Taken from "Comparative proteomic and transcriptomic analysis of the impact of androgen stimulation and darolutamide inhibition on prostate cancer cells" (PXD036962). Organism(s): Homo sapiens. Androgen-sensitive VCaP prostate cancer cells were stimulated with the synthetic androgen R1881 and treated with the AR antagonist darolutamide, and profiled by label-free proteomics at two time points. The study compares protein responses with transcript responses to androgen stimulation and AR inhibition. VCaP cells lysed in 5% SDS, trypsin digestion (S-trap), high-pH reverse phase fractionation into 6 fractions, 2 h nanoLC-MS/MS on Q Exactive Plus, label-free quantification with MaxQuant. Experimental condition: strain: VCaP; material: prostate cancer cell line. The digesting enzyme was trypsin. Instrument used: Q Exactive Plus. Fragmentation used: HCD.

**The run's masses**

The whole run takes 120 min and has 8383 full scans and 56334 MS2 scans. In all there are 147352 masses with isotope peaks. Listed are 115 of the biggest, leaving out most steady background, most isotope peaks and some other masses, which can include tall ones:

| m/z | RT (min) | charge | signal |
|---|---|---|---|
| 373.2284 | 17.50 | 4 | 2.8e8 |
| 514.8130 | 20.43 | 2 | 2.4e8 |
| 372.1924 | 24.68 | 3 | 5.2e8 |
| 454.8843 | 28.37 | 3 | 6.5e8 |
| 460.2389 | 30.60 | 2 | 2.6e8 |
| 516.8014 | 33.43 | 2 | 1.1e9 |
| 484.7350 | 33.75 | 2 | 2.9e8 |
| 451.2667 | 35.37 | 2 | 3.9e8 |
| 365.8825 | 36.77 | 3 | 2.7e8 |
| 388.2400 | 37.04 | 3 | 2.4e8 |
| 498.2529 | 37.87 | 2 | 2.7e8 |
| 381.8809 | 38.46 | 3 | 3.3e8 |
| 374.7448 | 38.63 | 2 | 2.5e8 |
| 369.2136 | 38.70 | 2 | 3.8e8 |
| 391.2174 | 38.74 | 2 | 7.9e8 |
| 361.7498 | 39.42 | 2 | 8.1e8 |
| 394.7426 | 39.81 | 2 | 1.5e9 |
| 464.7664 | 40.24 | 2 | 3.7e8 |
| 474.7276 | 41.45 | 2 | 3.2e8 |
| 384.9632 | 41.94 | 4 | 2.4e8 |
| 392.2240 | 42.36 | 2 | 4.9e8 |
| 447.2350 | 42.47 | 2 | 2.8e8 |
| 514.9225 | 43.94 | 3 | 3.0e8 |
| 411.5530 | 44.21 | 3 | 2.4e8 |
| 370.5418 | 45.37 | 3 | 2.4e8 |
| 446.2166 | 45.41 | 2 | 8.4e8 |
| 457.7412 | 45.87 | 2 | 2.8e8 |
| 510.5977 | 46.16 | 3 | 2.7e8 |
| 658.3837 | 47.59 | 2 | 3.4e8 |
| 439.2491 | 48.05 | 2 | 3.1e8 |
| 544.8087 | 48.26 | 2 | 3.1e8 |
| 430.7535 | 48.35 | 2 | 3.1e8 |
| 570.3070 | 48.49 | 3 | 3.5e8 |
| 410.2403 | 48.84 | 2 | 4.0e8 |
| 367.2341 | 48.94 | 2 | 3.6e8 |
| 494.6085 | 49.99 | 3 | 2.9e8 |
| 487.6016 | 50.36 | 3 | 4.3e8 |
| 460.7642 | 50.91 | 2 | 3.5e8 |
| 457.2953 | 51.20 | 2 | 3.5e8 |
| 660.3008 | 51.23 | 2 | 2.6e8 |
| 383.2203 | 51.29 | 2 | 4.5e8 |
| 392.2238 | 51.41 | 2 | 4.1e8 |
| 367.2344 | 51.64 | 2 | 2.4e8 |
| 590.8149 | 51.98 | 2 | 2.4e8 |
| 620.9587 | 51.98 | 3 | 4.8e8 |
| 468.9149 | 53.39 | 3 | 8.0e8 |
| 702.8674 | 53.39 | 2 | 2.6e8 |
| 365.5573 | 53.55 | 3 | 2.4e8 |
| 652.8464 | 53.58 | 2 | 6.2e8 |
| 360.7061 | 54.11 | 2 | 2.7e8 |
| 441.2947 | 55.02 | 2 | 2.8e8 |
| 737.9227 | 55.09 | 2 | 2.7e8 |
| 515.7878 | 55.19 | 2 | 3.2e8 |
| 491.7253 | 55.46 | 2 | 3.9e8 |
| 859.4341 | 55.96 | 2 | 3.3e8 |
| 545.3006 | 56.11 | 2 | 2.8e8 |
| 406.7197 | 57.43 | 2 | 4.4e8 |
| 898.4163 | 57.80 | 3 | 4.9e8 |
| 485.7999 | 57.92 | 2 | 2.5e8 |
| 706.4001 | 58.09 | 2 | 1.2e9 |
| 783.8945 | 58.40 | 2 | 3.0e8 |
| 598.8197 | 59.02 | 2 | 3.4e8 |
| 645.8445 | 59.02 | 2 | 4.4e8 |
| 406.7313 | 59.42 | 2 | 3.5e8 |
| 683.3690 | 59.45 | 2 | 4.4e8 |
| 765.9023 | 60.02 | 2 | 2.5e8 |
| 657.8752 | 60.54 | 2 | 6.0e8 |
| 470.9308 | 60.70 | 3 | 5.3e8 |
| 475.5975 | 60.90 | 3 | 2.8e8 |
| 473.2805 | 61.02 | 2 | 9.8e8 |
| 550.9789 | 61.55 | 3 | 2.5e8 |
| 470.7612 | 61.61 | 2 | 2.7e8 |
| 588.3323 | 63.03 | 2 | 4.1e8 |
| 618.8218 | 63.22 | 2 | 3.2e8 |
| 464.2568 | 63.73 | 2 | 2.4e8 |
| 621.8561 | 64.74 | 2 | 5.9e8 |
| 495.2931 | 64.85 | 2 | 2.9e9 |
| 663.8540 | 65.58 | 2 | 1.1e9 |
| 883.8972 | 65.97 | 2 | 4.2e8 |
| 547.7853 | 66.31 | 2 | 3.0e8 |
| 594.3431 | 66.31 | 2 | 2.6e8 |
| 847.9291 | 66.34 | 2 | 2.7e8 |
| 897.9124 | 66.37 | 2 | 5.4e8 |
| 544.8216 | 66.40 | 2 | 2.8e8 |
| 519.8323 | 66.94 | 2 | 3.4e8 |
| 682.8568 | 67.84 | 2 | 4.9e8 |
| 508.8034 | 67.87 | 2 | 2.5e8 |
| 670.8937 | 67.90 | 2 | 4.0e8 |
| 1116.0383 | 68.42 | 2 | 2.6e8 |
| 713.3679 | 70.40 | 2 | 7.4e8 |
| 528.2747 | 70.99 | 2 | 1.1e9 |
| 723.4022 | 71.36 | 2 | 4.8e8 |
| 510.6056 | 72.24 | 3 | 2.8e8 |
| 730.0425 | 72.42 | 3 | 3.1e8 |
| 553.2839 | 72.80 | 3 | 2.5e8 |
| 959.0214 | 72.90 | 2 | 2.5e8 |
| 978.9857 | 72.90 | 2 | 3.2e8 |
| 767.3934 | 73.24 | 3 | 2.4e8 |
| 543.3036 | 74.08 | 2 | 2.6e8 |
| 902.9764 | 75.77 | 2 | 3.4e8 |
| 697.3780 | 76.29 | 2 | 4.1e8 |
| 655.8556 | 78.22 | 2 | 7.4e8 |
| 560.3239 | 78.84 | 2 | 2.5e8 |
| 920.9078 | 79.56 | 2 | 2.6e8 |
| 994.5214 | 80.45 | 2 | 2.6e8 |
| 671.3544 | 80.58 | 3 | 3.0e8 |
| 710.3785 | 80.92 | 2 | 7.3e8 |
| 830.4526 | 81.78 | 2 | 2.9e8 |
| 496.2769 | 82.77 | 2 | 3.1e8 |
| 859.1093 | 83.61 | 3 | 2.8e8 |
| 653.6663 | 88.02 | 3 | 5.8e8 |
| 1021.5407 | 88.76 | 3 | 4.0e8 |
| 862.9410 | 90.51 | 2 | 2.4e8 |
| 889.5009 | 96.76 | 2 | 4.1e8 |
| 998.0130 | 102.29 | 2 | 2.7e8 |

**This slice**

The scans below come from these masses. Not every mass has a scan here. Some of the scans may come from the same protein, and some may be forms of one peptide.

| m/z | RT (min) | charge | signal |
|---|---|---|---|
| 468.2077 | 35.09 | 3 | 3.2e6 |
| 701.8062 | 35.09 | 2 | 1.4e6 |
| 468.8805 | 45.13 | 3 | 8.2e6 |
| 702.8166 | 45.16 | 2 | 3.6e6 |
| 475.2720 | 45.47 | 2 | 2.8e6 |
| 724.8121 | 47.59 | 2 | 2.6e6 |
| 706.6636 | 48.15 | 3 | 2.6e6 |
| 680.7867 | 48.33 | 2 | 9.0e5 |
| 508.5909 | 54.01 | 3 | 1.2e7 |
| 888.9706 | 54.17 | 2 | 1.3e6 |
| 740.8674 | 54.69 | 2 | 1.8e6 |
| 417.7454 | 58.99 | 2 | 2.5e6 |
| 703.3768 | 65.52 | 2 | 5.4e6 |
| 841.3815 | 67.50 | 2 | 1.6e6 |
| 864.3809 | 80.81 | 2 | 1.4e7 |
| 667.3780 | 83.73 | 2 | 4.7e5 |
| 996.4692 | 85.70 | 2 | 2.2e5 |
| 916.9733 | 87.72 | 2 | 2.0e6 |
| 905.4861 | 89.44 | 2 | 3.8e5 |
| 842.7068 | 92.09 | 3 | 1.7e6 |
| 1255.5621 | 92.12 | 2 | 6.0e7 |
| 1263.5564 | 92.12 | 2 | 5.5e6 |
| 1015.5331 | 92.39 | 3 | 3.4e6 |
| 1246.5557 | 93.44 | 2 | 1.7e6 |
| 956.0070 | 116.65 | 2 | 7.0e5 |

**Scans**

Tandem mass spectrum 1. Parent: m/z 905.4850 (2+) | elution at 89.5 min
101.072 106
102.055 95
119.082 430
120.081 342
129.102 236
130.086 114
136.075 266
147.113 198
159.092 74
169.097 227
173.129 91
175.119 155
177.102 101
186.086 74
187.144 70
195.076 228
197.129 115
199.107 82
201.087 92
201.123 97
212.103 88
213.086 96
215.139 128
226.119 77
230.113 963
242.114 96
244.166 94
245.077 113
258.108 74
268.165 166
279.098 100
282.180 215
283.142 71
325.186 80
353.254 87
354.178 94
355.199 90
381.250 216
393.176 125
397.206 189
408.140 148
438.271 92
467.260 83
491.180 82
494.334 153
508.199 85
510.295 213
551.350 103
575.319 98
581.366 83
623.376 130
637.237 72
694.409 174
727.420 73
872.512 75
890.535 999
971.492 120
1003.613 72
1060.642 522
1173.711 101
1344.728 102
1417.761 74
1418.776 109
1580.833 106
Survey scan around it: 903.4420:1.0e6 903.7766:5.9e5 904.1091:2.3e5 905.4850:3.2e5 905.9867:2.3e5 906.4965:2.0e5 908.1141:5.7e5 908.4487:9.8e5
Putative peptide: TQYDEIGIPVALLSYK (confidence 99%)
From: Signal peptide peptidase-like 2B (SPPL2B, Q8TCT7)
Identified fragments:
101.072  imm(Q)
102.055  imm(E)
129.102  y1-H2O
130.086  y1-NH3
136.075  imm(Y)
147.113  y1
173.129  internal LS-CO
197.129  internal PV
201.123  internal LS
212.103  b2-H2O
213.086  b2-NH3
230.113  b2
245.077  internal DE
268.165  internal GIP
279.098  internal YD
381.250  internal IGIP
393.176  b3
397.206  y3
408.140  internal YDE
491.180  b4-NH3
494.334  internal PVALL
508.199  b4
510.295  y4
581.366  internal PVALLS
623.376  y5
637.237  b5
694.409  y6
872.512  y8-H2O
890.535  y8
1003.613  y9
1060.642  y10
1173.711  y11
1580.833  y14

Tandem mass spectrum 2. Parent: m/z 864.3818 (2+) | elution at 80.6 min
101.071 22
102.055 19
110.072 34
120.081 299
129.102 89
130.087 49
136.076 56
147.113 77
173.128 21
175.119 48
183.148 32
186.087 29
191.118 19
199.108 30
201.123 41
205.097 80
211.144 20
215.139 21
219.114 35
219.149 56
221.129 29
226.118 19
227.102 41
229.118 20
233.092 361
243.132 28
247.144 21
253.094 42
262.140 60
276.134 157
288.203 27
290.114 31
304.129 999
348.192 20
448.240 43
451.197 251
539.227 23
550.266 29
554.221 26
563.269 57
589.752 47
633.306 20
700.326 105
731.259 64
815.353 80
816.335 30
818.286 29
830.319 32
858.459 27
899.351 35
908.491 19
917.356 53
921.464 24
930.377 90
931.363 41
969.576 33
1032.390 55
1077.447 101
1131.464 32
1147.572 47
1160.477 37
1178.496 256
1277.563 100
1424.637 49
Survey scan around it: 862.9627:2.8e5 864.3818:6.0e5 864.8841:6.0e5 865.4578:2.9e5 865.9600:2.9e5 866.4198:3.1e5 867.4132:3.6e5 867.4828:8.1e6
Putative peptide: [Formyl]-GFAFVTFDDHDSVDK (confidence 90%)
From: Heterogeneous nuclear ribonucleoprotein A1 (HNRNPA1, P09651) (or a close relative)
Identified fragments:
110.072  imm(H)
120.081  imm(F)
129.102  y1-H2O
130.087  y1-NH3
147.113  y1
173.128  internal VT-CO
191.118  internal FA-CO
201.123  internal VT
205.097  a2
219.114  internal FA
219.149  internal FV-CO
233.092  b2
247.144  internal FV
253.094  internal DH
262.140  y2
276.134  a3
304.129  b3
348.192  internal FVT
448.240  y4
451.197  b4
539.227  y9^2+
550.266  b5
563.269  y5
589.752  y10^2+
633.306  b6-H2O
700.326  y6
815.353  y7
930.377  y8
1077.447  y9
1160.477  y10-H2O
1178.496  y10
1277.563  y11
1424.637  y12

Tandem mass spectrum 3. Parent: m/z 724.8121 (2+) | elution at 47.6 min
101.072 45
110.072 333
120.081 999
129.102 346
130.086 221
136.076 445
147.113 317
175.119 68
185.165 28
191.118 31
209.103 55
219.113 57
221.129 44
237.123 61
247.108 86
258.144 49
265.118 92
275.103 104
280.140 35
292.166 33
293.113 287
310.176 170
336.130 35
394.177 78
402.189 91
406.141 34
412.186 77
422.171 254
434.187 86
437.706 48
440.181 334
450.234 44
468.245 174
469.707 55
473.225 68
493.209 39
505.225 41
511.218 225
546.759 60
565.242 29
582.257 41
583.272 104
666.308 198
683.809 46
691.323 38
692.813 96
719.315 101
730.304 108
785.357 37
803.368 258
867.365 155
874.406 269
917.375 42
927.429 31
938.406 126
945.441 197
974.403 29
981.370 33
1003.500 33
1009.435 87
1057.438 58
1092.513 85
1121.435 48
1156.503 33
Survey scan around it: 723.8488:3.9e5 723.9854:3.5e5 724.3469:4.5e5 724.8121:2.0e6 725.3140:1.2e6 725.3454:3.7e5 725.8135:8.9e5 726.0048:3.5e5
Putative peptide: [Formyl]-YTFAAHM[Oxidation]DGTYK (confidence 85%)
From: Transmembrane emp24 domain-containing protein 2 (TMED2, Q15363)
Identified fragments:
110.072  imm(H)
120.081  imm(F)
129.102  y1-H2O
130.086  y1-NH3
136.076  imm(Y)
147.113  y1
191.118  internal FA-CO
209.103  internal AH
219.113  internal FA
265.118  a2
275.103  b2-H2O
280.140  internal AAH
292.166  y2-H2O
293.113  b2
310.176  y2
402.189  y7-CH4SO^2+
412.186  a3
422.171  b3-H2O
434.187  y7^2+
437.706  y8-CH4SO^2+
440.181  b3
450.234  y4-H2O
468.245  y4
469.707  y8^2+
473.225  y9-CH4SO^2+
493.209  b4-H2O
505.225  y9^2+
511.218  b4
582.257  b5
583.272  y5
666.308  y6-CH4SO
691.323  a6
692.813  precursor-CH4SO^2+
719.315  b6
730.304  y6
803.368  y7-CH4SO
867.365  y7
874.406  y8-CH4SO
917.375  b8-CH4SO
938.406  y8
945.441  y9-CH4SO
974.403  b9-CH4SO
981.370  b8
1009.435  y9
1092.513  y10-CH4SO
1121.435  b10-H2O
1156.503  y10

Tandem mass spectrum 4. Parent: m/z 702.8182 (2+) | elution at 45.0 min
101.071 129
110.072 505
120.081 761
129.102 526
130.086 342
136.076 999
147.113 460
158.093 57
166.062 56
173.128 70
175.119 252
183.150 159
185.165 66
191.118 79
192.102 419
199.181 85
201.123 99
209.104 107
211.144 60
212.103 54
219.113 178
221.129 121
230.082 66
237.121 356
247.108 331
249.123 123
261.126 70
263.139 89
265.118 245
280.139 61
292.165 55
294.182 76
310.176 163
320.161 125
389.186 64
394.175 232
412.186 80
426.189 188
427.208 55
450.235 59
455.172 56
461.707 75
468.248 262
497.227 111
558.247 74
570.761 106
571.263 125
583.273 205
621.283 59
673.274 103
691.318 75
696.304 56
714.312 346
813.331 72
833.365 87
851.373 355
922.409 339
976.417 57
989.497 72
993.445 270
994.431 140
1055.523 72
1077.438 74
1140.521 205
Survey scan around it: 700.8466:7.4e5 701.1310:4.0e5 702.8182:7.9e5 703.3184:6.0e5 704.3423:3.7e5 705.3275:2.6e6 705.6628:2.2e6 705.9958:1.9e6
Relative to scan 3, this peptide measures about 43.99 Da lighter. Shared peaks include scan 3's y1, y2, y4 and y5.
Putative peptide: YTFAAHMDGTYK (confidence 99%)
From: Transmembrane emp24 domain-containing protein 2 (TMED2, Q15363)
Identified fragments:
110.072  imm(H)
120.081  imm(F)
129.102  y1-H2O
130.086  y1-NH3
136.076  imm(Y)
147.113  y1
191.118  internal FA-CO
209.104  internal AH
219.113  internal FA
221.129  internal TF-CO
237.121  a2
247.108  b2-H2O
249.123  internal TF
265.118  b2
280.139  internal AAH
292.165  y2-H2O
310.176  y2
320.161  internal TFA
394.175  b3-H2O
412.186  b3
426.189  y7^2+
427.208  internal FAAH
450.235  y4-H2O
455.172  internal AHMD
461.707  y8^2+
468.248  y4
497.227  y9^2+
570.761  y10^2+
571.263  y10^2+ iso1
583.273  y5
621.283  y11^2+
691.318  b6
696.304  y6-H2O
714.312  y6
833.365  y7-H2O
851.373  y7
922.409  y8
993.445  y9
1077.438  b10-H2O
1140.521  y10

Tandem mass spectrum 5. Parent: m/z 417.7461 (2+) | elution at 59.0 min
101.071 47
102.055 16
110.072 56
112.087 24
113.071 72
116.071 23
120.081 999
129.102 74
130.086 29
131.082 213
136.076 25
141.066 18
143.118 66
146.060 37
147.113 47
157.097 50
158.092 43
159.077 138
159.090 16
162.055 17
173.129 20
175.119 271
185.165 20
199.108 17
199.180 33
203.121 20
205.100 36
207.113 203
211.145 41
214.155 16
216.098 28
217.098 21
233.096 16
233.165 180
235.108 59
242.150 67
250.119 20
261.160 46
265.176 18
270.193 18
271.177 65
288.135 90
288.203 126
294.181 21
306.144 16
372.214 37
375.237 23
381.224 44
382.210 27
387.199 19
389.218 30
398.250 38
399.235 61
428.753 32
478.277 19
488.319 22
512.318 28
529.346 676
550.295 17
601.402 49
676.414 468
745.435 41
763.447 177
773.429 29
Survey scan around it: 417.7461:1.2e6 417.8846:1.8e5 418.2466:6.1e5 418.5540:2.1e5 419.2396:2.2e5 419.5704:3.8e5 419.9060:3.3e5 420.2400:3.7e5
Putative peptide: ASFLQLR (confidence 99%)
From: Signal peptide peptidase-like 2B (SPPL2B, Q8TCT7)
Identified fragments:
101.071  imm(Q)
112.087  imm(R-NH3)
120.081  imm(F)
131.082  a2
141.066  b2-H2O
158.092  y1-NH3
159.077  b2
175.119  y1
207.113  internal SF-CO
214.155  internal LQ-CO
217.098  internal SF-H2O
233.165  internal FL-CO
235.108  internal SF
242.150  internal LQ
261.160  internal FL
265.176  y4^2+
270.193  y2-H2O
271.177  y2-NH3
288.135  b3-H2O
288.203  y2
306.144  b3
389.218  internal FLQ
398.250  y3-H2O
399.235  y3-NH3
512.318  y4-NH3
529.346  y4
676.414  y5
745.435  y6-H2O
763.447  y6

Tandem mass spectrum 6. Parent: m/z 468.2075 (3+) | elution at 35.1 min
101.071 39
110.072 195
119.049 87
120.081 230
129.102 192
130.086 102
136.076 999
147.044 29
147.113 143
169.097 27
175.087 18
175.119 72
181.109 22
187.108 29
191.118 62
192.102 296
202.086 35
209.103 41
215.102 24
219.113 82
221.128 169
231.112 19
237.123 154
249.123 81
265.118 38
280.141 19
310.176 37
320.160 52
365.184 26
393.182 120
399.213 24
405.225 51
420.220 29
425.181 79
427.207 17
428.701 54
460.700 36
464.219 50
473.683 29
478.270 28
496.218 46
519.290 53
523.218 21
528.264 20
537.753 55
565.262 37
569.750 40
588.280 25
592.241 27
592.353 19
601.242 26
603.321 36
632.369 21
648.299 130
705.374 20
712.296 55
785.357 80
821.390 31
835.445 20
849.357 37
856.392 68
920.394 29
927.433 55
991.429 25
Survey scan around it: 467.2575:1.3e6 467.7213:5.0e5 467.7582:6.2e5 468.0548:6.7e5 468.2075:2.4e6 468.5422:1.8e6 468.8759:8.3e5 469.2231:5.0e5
Relative to scan 4, this peptide measures about 2.02 Da lighter. Recurring here: that scan's b2, y1 and y2. Moved by the same mass, divided by the ion's charge: that scan's y6 to 712.296, y7 to 849.357, y7^2+ to 425.181, y8 to 920.394, y8^2+ to 460.700.
Putative peptide: YTFAAHM[Oxidation]D[Dehydrated]GTYK (confidence 75%) or YTFAAHM[Oxidation]DGT[Dehydrated]YK (confidence 15%)
Same sequence; the site is what is uncertain.
From: Transmembrane emp24 domain-containing protein 2 (TMED2, Q15363)
Identified fragments, assuming the first:
110.072  imm(H)
120.081  imm(F)
129.102  y1-H2O
130.086  y1-NH3
136.076  imm(Y)
147.113  y1
181.109  internal AH-CO
191.118  internal FA-CO
209.103  internal AH
219.113  internal FA
221.128  internal TF-CO
231.112  internal TF-H2O
237.123  a2
249.123  internal TF
265.118  b2
280.141  internal AAH
310.176  y2
320.160  internal TFA
393.182  y7-CH4SO^2+
425.181  y7^2+
427.207  internal FAAH
428.701  y8-CH4SO^2+
460.700  y8^2+
464.219  y9-CH4SO^2+
496.218  y9^2+
537.753  y10-CH4SO^2+
565.262  y5
569.750  y10^2+
648.299  y6-CH4SO
712.296  y6
785.357  y7-CH4SO
849.357  y7
856.392  y8-CH4SO
920.394  y8
927.433  y9-CH4SO
991.429  y9

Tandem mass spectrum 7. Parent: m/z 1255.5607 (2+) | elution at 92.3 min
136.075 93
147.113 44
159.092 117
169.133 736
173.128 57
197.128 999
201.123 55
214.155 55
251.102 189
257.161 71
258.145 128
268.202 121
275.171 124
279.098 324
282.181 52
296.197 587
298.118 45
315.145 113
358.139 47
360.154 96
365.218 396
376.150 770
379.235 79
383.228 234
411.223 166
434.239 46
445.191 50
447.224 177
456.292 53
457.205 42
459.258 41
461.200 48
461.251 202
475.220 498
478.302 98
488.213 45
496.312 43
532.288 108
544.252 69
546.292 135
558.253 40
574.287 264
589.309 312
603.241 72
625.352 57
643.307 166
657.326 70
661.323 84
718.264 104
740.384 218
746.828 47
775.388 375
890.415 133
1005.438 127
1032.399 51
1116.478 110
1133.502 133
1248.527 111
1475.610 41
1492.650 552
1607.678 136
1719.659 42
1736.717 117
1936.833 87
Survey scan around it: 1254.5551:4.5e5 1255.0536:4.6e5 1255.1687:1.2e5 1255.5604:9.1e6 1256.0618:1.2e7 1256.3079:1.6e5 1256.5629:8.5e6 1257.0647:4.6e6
Putative peptide: DYPVVSIEDPFDQDDWGAWQK (confidence 99%)
From: Alpha-enolase (ENO1, P06733)
Identified fragments:
136.075  imm(Y)
147.113  y1
159.092  imm(W)
169.133  internal PV-CO
173.128  internal SI-CO
197.128  internal PV
201.123  internal SI
251.102  a2
257.161  y2-H2O
258.145  y2-NH3
275.171  y2
279.098  b2
296.197  internal PVV
315.145  internal WQ
358.139  b3-H2O
360.154  internal DPF
376.150  b3
383.228  internal PVVS
445.191  internal SIED
447.224  a4
457.205  b4-H2O
459.258  internal YPVV
461.251  y3
475.220  b4
488.213  internal PFDQ
496.312  internal PVVSI
532.288  y4
546.292  a5
574.287  b5
589.309  y5
603.241  internal PFDQD
625.352  internal PVVSIE
643.307  b6-H2O
661.323  b6
718.264  internal PFDQDD
746.828  y12^2+
775.388  y6
890.415  y7
1005.438  y8
1116.478  y9-NH3
1133.502  y9
1248.527  y10
1475.610  y12-NH3
1492.650  y12
1607.678  y13
1736.717  y14
1936.833  y16

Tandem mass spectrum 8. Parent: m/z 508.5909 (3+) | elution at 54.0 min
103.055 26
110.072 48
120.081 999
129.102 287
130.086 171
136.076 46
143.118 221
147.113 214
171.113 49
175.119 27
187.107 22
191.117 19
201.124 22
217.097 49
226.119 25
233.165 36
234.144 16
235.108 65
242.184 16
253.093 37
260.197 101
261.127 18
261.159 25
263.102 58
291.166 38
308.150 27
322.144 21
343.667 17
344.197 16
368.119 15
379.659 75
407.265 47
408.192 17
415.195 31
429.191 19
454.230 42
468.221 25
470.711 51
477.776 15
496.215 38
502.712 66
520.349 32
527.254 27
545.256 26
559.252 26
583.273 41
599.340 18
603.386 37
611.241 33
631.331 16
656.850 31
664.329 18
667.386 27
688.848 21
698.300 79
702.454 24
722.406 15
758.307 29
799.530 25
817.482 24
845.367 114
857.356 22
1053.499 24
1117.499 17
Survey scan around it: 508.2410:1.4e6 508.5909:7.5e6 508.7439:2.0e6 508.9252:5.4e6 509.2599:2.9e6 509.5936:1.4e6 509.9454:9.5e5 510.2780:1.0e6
Putative peptide: FDKDHDVM[Oxidation]LFLK (confidence 99%)
From: Ubiquitin carboxyl-terminal hydrolase 7 (USP7, Q93009)
Identified fragments:
110.072  imm(H)
120.081  imm(F)
129.102  y1-H2O
130.086  y1-NH3
147.113  y1
233.165  internal LF-CO
235.108  a2
242.184  y2-H2O
253.093  internal DH
260.197  y2
261.127  internal M[Oxidation]L
261.159  internal LF
263.102  b2
322.144  b5^2+
368.119  internal DHD
379.659  b6^2+
407.265  y3
408.192  internal M[Oxidation]LF
429.191  b7^2+
496.215  internal DKDH
502.712  b8^2+
520.349  y4
559.252  b9^2+
603.386  y5-CH4SO
631.331  y10^2+
656.850  y11-CH4SO^2+
667.386  y5
688.848  y11^2+
702.454  y6-CH4SO
758.307  b6
817.482  y7-CH4SO
1053.499  b9-CH4SO
1117.499  b9

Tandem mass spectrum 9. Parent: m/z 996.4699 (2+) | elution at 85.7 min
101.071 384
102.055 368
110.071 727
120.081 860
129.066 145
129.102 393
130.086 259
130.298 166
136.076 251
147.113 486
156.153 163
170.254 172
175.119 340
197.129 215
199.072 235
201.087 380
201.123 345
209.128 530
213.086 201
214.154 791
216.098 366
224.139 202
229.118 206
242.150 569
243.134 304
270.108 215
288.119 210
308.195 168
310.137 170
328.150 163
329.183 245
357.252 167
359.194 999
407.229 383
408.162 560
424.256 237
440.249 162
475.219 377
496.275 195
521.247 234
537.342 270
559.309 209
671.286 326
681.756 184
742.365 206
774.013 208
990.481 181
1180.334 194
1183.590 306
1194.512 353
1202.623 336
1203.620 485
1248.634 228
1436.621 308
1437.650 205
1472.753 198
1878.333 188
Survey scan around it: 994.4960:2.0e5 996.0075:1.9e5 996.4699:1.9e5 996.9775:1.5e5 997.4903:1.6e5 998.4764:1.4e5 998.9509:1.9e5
Putative peptide: unidentified

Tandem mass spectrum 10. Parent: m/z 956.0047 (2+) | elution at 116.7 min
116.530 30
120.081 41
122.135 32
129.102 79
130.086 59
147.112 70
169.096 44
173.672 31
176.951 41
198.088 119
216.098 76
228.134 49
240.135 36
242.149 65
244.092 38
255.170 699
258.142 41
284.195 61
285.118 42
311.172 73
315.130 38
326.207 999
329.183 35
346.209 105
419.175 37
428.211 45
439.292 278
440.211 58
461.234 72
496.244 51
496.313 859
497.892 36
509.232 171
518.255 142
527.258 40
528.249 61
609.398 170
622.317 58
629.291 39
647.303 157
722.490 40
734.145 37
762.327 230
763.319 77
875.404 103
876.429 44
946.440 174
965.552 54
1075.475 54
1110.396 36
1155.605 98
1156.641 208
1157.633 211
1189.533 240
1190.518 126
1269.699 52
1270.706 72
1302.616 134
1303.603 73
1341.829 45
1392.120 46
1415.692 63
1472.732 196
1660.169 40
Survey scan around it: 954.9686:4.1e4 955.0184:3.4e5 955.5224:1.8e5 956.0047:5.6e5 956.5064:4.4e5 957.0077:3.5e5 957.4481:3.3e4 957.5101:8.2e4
Putative peptide: [Formyl]-ILAIGLINEALDEGDAQK (confidence 90%)
From: Ras GTPase-activating-like protein IQGAP1 (IQGAP1, P46940)
Identified fragments:
129.102  y1-H2O
130.086  y1-NH3
147.112  y1
216.098  internal NE-CO
228.134  internal IN
242.149  internal AIG
244.092  internal NE
255.170  b2
258.142  y2-NH3
284.195  internal IGL
315.130  internal NEA
326.207  b3
329.183  y3-NH3
346.209  y3
428.211  internal INEA
439.292  b4
461.234  y4
496.313  b5
518.255  y5
609.398  b6
629.291  y6-H2O
647.303  y6
722.490  b7
762.327  y7
875.404  y8
946.440  y9
1075.475  y10
1189.533  y11
1302.616  y12
1415.692  y13
1472.732  y14

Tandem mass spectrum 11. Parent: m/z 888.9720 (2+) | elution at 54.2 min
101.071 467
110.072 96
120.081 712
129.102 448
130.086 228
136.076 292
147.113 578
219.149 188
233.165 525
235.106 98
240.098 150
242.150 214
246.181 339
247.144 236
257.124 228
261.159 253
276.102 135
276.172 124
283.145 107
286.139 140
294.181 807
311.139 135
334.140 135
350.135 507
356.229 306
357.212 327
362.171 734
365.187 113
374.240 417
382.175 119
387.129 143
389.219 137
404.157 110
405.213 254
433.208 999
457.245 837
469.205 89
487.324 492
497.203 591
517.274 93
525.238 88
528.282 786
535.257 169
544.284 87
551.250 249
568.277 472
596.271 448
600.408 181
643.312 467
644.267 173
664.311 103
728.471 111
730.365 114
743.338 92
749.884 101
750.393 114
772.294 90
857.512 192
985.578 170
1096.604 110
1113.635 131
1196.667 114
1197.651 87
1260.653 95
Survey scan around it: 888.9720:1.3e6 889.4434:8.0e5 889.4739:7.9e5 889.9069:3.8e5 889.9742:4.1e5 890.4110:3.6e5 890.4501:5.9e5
Putative peptide: FLQQM[Oxidation]QQEQIIQVK (confidence 99%)
From: Eukaryotic translation initiation factor 2D (EIF2D, P41214)
Identified fragments:
101.071  imm(Q)
120.081  imm(F)
129.102  y1-H2O
130.086  y1-NH3
147.113  y1
233.165  a2
246.181  y2
261.159  b2
356.229  y3-H2O
357.212  y3-NH3
374.240  y3
389.219  b3
404.157  internal QQM[Oxidation]
487.324  y4
517.274  b4
600.408  y5
664.311  b5
728.471  y6
749.884  y12-H2O^2+
750.393  y12-H2O^2+ iso1
857.512  y7
985.578  y8
1096.604  y9-NH3
1113.635  y9
1196.667  y10-CH4SO
1260.653  y10

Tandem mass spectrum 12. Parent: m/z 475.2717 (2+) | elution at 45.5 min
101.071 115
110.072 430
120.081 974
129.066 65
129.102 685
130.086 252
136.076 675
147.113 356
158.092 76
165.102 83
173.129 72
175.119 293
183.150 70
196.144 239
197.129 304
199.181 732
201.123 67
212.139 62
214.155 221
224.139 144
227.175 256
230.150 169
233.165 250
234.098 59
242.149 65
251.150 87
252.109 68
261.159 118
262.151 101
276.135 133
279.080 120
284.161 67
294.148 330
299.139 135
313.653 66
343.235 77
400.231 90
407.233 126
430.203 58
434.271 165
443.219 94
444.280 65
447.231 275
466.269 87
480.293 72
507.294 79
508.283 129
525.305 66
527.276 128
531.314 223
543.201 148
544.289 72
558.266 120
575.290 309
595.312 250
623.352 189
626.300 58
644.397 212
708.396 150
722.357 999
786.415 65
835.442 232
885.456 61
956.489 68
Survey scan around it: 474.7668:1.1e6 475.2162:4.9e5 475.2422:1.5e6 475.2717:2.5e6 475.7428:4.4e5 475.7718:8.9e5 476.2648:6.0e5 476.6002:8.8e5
Putative peptide: QLLSTIM[Oxidation]K (confidence 99%)
From: Nucleolar protein 11 (NOL11, Q9H8H0)
Identified fragments:
101.071  a1
129.102  y1-H2O
130.086  y1-NH3
147.113  y1
214.155  a2
224.139  b2-H2O
230.150  y2-CH4SO
242.149  b2
276.135  y2-H2O
294.148  y2
343.235  y3-CH4SO
407.233  y3
444.280  y4-CH4SO
466.269  precursor-H2O^2+
508.283  y4
525.305  b5-H2O
531.314  y5-CH4SO
595.312  y5
644.397  y6-CH4SO
708.396  y6

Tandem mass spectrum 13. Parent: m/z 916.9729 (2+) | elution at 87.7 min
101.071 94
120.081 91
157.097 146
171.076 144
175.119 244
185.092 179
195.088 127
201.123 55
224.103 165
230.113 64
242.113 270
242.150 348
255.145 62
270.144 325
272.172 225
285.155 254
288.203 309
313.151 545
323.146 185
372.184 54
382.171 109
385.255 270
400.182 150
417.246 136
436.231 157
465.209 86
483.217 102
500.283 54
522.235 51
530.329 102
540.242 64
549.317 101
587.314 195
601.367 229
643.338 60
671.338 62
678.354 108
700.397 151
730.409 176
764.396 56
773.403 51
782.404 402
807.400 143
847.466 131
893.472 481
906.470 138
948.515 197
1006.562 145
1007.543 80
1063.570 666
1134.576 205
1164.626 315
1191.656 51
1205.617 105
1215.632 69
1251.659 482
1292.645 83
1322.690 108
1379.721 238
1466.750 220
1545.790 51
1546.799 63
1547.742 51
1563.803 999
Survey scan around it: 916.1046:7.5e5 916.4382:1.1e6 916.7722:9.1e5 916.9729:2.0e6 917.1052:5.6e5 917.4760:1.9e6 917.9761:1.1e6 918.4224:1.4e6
Putative peptide: [Formyl]-AAVPSGASTGIYEALELR (confidence 85%)
From: Alpha-enolase (ENO1, P06733) (or a close relative)
Identified fragments:
157.097  internal PS-CO
171.076  b2
175.119  y1
185.092  internal PS
224.103  internal PSG-H2O
242.113  internal PSG
242.150  a3
270.144  b3
288.203  y2
313.151  internal PSGA
400.182  internal PSGAS
417.246  y3
530.329  y4
601.367  y5
730.409  y6
773.403  y15-H2O^2+
782.404  y15^2+
893.472  y7
1006.562  y8
1063.570  y9
1164.626  y10
1251.659  y11
1322.690  y12
1379.721  y13
1466.750  y14
1545.790  y15-H2O
1546.799  y15-H2O iso1
1563.803  y15

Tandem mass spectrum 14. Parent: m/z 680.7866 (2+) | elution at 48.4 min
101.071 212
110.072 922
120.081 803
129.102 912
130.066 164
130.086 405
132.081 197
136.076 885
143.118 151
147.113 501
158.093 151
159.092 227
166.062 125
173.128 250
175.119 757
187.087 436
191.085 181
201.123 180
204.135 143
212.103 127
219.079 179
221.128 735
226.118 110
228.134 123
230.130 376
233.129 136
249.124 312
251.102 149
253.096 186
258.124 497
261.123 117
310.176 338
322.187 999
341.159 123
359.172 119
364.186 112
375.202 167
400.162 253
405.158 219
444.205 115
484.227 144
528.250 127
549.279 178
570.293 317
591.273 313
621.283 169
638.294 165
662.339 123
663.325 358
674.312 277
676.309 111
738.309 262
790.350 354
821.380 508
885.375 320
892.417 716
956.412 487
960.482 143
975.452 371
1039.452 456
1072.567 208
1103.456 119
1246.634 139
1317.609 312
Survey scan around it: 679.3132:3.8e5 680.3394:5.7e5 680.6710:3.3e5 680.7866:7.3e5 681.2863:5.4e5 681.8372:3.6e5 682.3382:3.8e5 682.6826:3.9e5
Putative peptide: AWM[Oxidation]AFM[Oxidation]SEAER (confidence 99%)
From: Protein kinase C and casein kinase substrate in neurons protein 2 (PACSIN2, Q9UNF0)
Identified fragments:
120.081  imm(F)
158.093  y1-NH3
159.092  imm(W)
175.119  y1
230.130  a2
258.124  b2
341.159  b3-CH4SO
375.202  y3
405.158  b3
591.273  y5
674.312  y6-CH4SO
738.309  y6
821.380  y7-CH4SO
885.375  y7
892.417  y8-CH4SO
956.412  y8
1039.452  y9-CH4SO
1103.456  y9
Likely interfering peptide: FDHYLNPYYK (2+, m/z 680.32): y1 147.113, y2 310.176, b3 400.162, y4 570.293, b5 676.309, b6 790.350, y7 960.482

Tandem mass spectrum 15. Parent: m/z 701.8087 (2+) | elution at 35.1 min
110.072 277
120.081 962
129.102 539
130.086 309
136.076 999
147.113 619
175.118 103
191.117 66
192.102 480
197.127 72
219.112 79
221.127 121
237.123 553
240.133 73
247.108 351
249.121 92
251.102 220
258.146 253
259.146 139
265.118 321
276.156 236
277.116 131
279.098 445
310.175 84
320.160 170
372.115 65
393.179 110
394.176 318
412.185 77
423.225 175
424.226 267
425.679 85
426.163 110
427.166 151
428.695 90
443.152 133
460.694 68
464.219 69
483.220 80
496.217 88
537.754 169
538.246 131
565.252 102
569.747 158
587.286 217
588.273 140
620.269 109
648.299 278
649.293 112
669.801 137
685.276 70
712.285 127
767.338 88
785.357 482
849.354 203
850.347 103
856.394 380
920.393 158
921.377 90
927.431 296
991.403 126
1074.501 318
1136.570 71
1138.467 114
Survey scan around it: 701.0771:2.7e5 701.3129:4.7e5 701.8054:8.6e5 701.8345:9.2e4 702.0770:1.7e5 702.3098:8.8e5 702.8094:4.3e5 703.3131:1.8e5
Relative to scan 4, this peptide measures about 2.02 Da lighter. The peaks in common include that scan's b2, b3, y1 and y2. Shifted by that mass, divided by the ion's charge: that scan's y6 to 712.285, y7 to 849.354, y8 to 920.393, y8^2+ to 460.694, y9^2+ to 496.217.
Putative peptide: YTFAAHM[Oxidation]D[Dehydrated]GTYK (confidence 75%) or YTFAAHM[Oxidation]DGT[Dehydrated]YK (confidence 15%)
Same sequence; the site is what is uncertain.
From: Transmembrane emp24 domain-containing protein 2 (TMED2, Q15363)
Identified fragments, assuming the first:
110.072  imm(H)
120.081  imm(F)
129.102  y1-H2O
130.086  y1-NH3
136.076  imm(Y)
147.113  y1
191.117  internal FA-CO
219.112  internal FA
221.127  internal TF-CO
237.123  a2
247.108  b2-H2O
249.121  internal TF
265.118  b2
310.175  y2
320.160  internal TFA
394.176  b3-H2O
412.185  b3
460.694  y8^2+
464.219  y9-CH4SO^2+
483.220  b4
496.217  y9^2+
537.754  y10-CH4SO^2+
565.252  y5
569.747  y10^2+
588.273  y11-CH4SO^2+
620.269  y11^2+
648.299  y6-CH4SO
712.285  y6
785.357  y7-CH4SO
849.354  y7
856.394  y8-CH4SO
920.393  y8
927.431  y9-CH4SO
1074.501  y10-CH4SO

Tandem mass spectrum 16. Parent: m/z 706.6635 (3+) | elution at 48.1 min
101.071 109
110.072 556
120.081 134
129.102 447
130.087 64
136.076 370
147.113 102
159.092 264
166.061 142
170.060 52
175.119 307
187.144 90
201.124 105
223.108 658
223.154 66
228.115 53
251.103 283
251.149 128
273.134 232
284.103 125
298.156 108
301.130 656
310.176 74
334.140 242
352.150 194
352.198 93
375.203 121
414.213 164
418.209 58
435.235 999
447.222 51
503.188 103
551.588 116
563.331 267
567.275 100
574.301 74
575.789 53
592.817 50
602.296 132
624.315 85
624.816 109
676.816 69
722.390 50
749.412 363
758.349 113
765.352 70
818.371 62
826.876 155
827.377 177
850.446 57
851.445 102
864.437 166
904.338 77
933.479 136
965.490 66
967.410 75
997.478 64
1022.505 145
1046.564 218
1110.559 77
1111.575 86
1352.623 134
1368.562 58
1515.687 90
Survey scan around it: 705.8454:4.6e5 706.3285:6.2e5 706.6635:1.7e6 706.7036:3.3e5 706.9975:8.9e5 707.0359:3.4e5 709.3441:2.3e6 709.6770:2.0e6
Putative peptide: unidentified

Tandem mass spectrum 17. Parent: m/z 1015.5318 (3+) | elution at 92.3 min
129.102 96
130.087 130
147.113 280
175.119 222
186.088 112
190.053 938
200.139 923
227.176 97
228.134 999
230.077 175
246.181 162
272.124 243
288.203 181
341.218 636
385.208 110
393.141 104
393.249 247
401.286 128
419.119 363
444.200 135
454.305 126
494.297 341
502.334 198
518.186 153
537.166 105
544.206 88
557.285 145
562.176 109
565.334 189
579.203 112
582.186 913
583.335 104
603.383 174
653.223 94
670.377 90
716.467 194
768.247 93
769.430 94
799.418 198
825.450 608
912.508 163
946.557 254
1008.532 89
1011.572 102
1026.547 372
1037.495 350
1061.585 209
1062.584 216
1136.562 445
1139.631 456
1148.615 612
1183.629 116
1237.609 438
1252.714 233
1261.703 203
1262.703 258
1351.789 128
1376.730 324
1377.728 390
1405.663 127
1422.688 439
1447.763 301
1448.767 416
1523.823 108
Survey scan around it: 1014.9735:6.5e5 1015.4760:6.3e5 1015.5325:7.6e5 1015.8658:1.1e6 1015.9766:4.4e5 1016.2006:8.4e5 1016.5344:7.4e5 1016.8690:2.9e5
Putative peptide: none found

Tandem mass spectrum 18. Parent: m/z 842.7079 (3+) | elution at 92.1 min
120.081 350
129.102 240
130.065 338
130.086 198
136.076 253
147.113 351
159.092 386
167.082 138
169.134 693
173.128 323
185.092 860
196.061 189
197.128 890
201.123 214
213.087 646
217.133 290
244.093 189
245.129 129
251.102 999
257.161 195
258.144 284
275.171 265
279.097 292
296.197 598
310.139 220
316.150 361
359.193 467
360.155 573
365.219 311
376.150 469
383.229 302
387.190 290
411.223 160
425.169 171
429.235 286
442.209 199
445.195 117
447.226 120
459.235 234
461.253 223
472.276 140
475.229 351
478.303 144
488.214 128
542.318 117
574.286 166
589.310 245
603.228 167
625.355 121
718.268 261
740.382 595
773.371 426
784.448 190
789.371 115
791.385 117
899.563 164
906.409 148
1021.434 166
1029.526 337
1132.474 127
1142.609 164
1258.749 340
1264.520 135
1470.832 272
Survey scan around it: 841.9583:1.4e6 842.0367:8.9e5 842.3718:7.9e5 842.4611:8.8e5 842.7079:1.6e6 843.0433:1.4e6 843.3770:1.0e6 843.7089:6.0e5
Relative to scan 7, the neutral mass is about 16.00 Da heavier. The peaks in common include that scan's b2, b3, b5, y1, y2, y3 and y5. Shifted by that mass: that scan's y6 to 791.385, y7 to 906.409, y8 to 1021.434, y10 to 1264.520.
Putative peptide: DYPVVSIEDPFDQDDW[Oxidation]GAWQK (confidence 90%)
From: Alpha-enolase (ENO1, P06733)
Identified fragments:
120.081  imm(F)
129.102  y1-H2O
130.086  y1-NH3
136.076  imm(Y)
147.113  y1
159.092  imm(W)
251.102  a2
257.161  y2-H2O
258.144  y2-NH3
275.171  y2
279.097  b2
296.197  internal PVV
360.155  internal DPF
376.150  b3
383.229  internal PVVS
429.235  internal VSIE
445.195  y7-NH3^2+
461.253  y3
488.214  internal PFDQ
574.286  b5
589.310  y5
625.355  internal PVVSIE
718.268  internal PFDQDD
791.385  y6
906.409  y7
1021.434  y8
1132.474  y9-NH3
1264.520  y10

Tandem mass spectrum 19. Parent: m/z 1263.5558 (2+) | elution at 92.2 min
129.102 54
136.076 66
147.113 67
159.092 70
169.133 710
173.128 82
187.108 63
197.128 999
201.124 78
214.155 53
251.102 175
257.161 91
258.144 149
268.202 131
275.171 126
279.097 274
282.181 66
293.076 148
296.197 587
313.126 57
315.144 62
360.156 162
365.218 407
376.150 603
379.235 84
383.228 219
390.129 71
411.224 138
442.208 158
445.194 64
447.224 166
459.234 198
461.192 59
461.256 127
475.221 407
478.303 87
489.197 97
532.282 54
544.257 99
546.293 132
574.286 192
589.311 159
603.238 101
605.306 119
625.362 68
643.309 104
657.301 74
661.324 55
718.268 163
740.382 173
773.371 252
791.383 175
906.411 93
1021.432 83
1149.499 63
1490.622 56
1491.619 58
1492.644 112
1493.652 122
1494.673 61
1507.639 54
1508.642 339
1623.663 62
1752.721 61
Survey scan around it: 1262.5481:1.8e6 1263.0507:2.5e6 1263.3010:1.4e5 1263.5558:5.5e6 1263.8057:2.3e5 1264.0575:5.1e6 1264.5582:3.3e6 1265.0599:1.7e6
Same neutral mass as scan 18, at another charge and at about the same time. Shared peaks include scan 18's b5, y1, y2, y3, y5, y6, y7 and y8.
Putative peptide: DYPVVSIEDPFDQDDW[Oxidation]GAWQK (confidence 75%)
From: Alpha-enolase (ENO1, P06733), if the peptide is right
Identified fragments:
129.102  y1-H2O
136.076  imm(Y)
147.113  y1
159.092  imm(W)
251.102  a2
257.161  y2-H2O
258.144  y2-NH3
275.171  y2
279.097  b2
296.197  internal PVV
315.144  internal GAW
360.156  internal DPF
376.150  b3
383.228  internal PVVS
445.194  internal SIED
447.224  a4
461.256  y3
475.221  b4
489.197  internal EDPF
532.282  y4
546.293  a5
574.286  b5
589.311  y5
603.238  internal PFDQD
643.309  b6-H2O
661.324  b6
718.268  internal PFDQDD
791.383  y6
906.411  y7
1021.432  y8
1149.499  y9
1490.622  y12-H2O
1491.619  y12-NH3
1508.642  y12
1623.663  y13
1752.721  y14

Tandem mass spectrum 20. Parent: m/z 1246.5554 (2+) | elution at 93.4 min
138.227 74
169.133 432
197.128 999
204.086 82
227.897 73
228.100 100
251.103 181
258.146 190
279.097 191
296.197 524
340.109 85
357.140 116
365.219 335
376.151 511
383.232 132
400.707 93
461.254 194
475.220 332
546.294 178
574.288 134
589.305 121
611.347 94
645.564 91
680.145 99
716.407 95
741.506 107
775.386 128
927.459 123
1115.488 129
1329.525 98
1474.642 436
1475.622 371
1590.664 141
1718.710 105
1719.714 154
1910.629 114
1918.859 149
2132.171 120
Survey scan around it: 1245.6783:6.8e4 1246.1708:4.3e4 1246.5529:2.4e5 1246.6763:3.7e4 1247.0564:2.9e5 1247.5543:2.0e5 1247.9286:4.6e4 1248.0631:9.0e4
Putative peptide: DYPVVSIEDPFDQD[Dehydrated]DWGAWQK (confidence 40%) or DYPVVSIEDPFDQDD[Dehydrated]WGAWQK (confidence 40%) or DYPVVSIEDPFD[Dehydrated]QDDWGAWQK (confidence 5%)
Same sequence; the site is what is uncertain.
From: Alpha-enolase (ENO1, P06733)
Identified fragments, assuming the first:
251.103  a2
258.146  y2-NH3
279.097  b2
296.197  internal PVV
376.151  b3
383.232  internal PVVS
461.254  y3
475.220  b4
546.294  a5
574.288  b5
589.305  y5
775.386  y6
1115.488  y9
1474.642  y12
1718.710  y14
1719.714  y14 iso1
1918.859  y16

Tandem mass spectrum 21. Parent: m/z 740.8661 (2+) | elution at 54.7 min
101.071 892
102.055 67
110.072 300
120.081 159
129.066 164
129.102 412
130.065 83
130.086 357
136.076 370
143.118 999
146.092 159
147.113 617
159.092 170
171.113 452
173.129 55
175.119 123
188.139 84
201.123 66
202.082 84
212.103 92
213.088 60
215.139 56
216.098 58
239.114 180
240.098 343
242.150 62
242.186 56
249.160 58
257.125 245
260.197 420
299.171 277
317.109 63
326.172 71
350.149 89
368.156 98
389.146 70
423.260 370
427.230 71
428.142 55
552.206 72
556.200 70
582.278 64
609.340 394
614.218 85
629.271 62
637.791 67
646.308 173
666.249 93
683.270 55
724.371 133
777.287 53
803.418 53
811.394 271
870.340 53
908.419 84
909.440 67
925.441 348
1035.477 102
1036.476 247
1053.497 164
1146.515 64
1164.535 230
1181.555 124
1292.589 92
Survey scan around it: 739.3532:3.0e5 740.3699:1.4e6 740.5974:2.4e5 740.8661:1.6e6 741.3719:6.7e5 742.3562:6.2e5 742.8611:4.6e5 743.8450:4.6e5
Putative peptide: no confident match

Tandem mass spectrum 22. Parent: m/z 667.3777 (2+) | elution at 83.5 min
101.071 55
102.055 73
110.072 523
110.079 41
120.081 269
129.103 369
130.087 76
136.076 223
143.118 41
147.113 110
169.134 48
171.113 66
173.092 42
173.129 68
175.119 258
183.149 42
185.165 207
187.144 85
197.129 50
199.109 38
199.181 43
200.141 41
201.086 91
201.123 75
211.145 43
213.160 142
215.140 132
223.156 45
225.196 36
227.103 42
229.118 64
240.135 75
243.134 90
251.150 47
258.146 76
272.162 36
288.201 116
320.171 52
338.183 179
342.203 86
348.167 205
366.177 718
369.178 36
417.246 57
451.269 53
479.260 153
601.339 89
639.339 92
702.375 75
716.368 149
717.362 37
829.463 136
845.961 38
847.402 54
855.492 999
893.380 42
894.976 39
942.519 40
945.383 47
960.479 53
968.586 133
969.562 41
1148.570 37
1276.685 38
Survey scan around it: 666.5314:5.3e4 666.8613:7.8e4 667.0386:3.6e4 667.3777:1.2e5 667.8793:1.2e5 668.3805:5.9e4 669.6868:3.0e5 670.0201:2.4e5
Putative peptide: [Formyl]-ISHLPLVEELR (confidence 40%) or IS[Formyl]HLPLVEELR (confidence 40%)
Same sequence; the site is what is uncertain.
From: DNA replication licensing factor MCM2 (MCM2, P49736), if the peptide is right
Identified fragments, assuming the first:
102.055  imm(E)
110.072  imm(H)
175.119  y1
183.149  internal LP-CO
185.165  internal LV-CO
201.123  a2
211.145  internal LP
213.160  internal LV
215.140  internal EL-CO
223.156  internal HL-CO
229.118  b2
243.134  internal EL
251.150  internal HL
288.201  y2
338.183  a3
342.203  internal LVE
348.167  b3-H2O
366.177  b3
417.246  y3
451.269  a4
479.260  b4
855.492  y7
968.586  y8

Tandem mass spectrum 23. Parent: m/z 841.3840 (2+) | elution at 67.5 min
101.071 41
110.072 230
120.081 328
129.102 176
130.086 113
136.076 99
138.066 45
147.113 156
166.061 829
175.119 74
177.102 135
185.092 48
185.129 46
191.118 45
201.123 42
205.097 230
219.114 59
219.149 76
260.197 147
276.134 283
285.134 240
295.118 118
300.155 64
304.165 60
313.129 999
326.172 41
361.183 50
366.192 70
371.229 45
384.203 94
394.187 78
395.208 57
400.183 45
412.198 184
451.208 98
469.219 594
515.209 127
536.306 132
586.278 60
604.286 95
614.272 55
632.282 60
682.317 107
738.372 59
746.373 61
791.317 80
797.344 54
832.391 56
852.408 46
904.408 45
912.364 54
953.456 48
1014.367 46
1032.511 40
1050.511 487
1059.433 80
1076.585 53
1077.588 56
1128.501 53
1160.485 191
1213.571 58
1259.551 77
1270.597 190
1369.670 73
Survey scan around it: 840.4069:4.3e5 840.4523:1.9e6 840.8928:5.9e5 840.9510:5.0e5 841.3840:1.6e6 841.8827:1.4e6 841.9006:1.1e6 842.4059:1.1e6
Putative peptide: GFAFVTFDDHDSVD[Dehydrated]K (confidence 40%) or GFAFVTFDDHD[Dehydrated]SVDK (confidence 35%) or GFAFVTFDDHDS[Dehydrated]VDK (confidence 5%) or GFAFVTFDD[Dehydrated]HDSVDK (confidence 5%)
Same sequence; the site is what is uncertain.
From: Heterogeneous nuclear ribonucleoprotein A1 (HNRNPA1, P09651) (or a close relative)
Identified fragments, assuming the first:
110.072  imm(H)
120.081  imm(F)
129.102  y1-H2O
130.086  y1-NH3
147.113  y1
177.102  a2
205.097  b2
276.134  b3
326.172  y3-NH3
682.317  y6
797.344  y7
912.364  y8
1059.433  y9
1160.485  y10
1259.551  y11

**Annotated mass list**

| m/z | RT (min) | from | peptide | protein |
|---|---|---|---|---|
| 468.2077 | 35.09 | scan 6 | YTFAAHM[Oxidation]D[Dehydrated]GTYK (site uncertain) | TMED2 |
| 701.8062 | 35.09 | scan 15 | YTFAAHM[Oxidation]D[Dehydrated]GTYK (site uncertain) | TMED2 |
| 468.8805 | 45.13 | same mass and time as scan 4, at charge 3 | YTFAAHMDGTYK | TMED2 |
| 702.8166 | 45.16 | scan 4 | YTFAAHMDGTYK | TMED2 |
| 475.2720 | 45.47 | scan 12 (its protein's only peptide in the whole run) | QLLSTIM[Oxidation]K | NOL11 (rests on one peptide) |
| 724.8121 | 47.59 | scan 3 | [Formyl]-YTFAAHM[Oxidation]DGTYK | TMED2 |
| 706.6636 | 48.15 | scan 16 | unlabelled | - |
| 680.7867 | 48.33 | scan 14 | AWM[Oxidation]AFM[Oxidation]SEAER | PACSIN2 |
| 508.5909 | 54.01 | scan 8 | FDKDHDVM[Oxidation]LFLK | USP7 |
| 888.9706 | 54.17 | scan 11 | FLQQM[Oxidation]QQEQIIQVK | EIF2D |
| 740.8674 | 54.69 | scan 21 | unlabelled | - |
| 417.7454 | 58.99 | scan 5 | ASFLQLR | SPPL2B |
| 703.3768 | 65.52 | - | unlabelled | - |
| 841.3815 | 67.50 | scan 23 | GFAFVTFDDHDSVD[Dehydrated]K (site uncertain) | HNRNPA1 (or a close relative) |
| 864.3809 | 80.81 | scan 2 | [Formyl]-GFAFVTFDDHDSVDK | HNRNPA1 (or a close relative) |
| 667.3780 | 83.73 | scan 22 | [Formyl]-ISHLPLVEELR (only a guess) | MCM2, if the peptide is right |
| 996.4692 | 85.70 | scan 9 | unlabelled | - |
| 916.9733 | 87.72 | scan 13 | [Formyl]-AAVPSGASTGIYEALELR | ENO1 (or a close relative) |
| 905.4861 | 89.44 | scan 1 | TQYDEIGIPVALLSYK | SPPL2B |
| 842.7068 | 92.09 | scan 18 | DYPVVSIEDPFDQDDW[Oxidation]GAWQK | ENO1 |
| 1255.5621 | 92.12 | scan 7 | DYPVVSIEDPFDQDDWGAWQK | ENO1 |
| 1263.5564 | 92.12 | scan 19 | DYPVVSIEDPFDQDDW[Oxidation]GAWQK (uncertain) | ENO1, if the peptide is right |
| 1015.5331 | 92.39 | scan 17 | unlabelled | - |
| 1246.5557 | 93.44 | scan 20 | DYPVVSIEDPFDQD[Dehydrated]DWGAWQK (site uncertain) | ENO1 |
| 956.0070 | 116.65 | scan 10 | [Formyl]-ILAIGLINEALDEGDAQK | IQGAP1 |

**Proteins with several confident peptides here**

- Scans 1 and 5: 2 peptides of Signal peptide peptidase-like 2B (SPPL2B, Q8TCT7). These scans cover residues 62-68 and 131-146 of its 592 residues.
- Scans 7, 13, 18 and 20: 2 peptides of Alpha-enolase (ENO1, P06733). These scans cover residues 33-50 and 286-306 of its 434 residues. 1 of the peptides could also come from a close relative. Scan 19 may belong here too.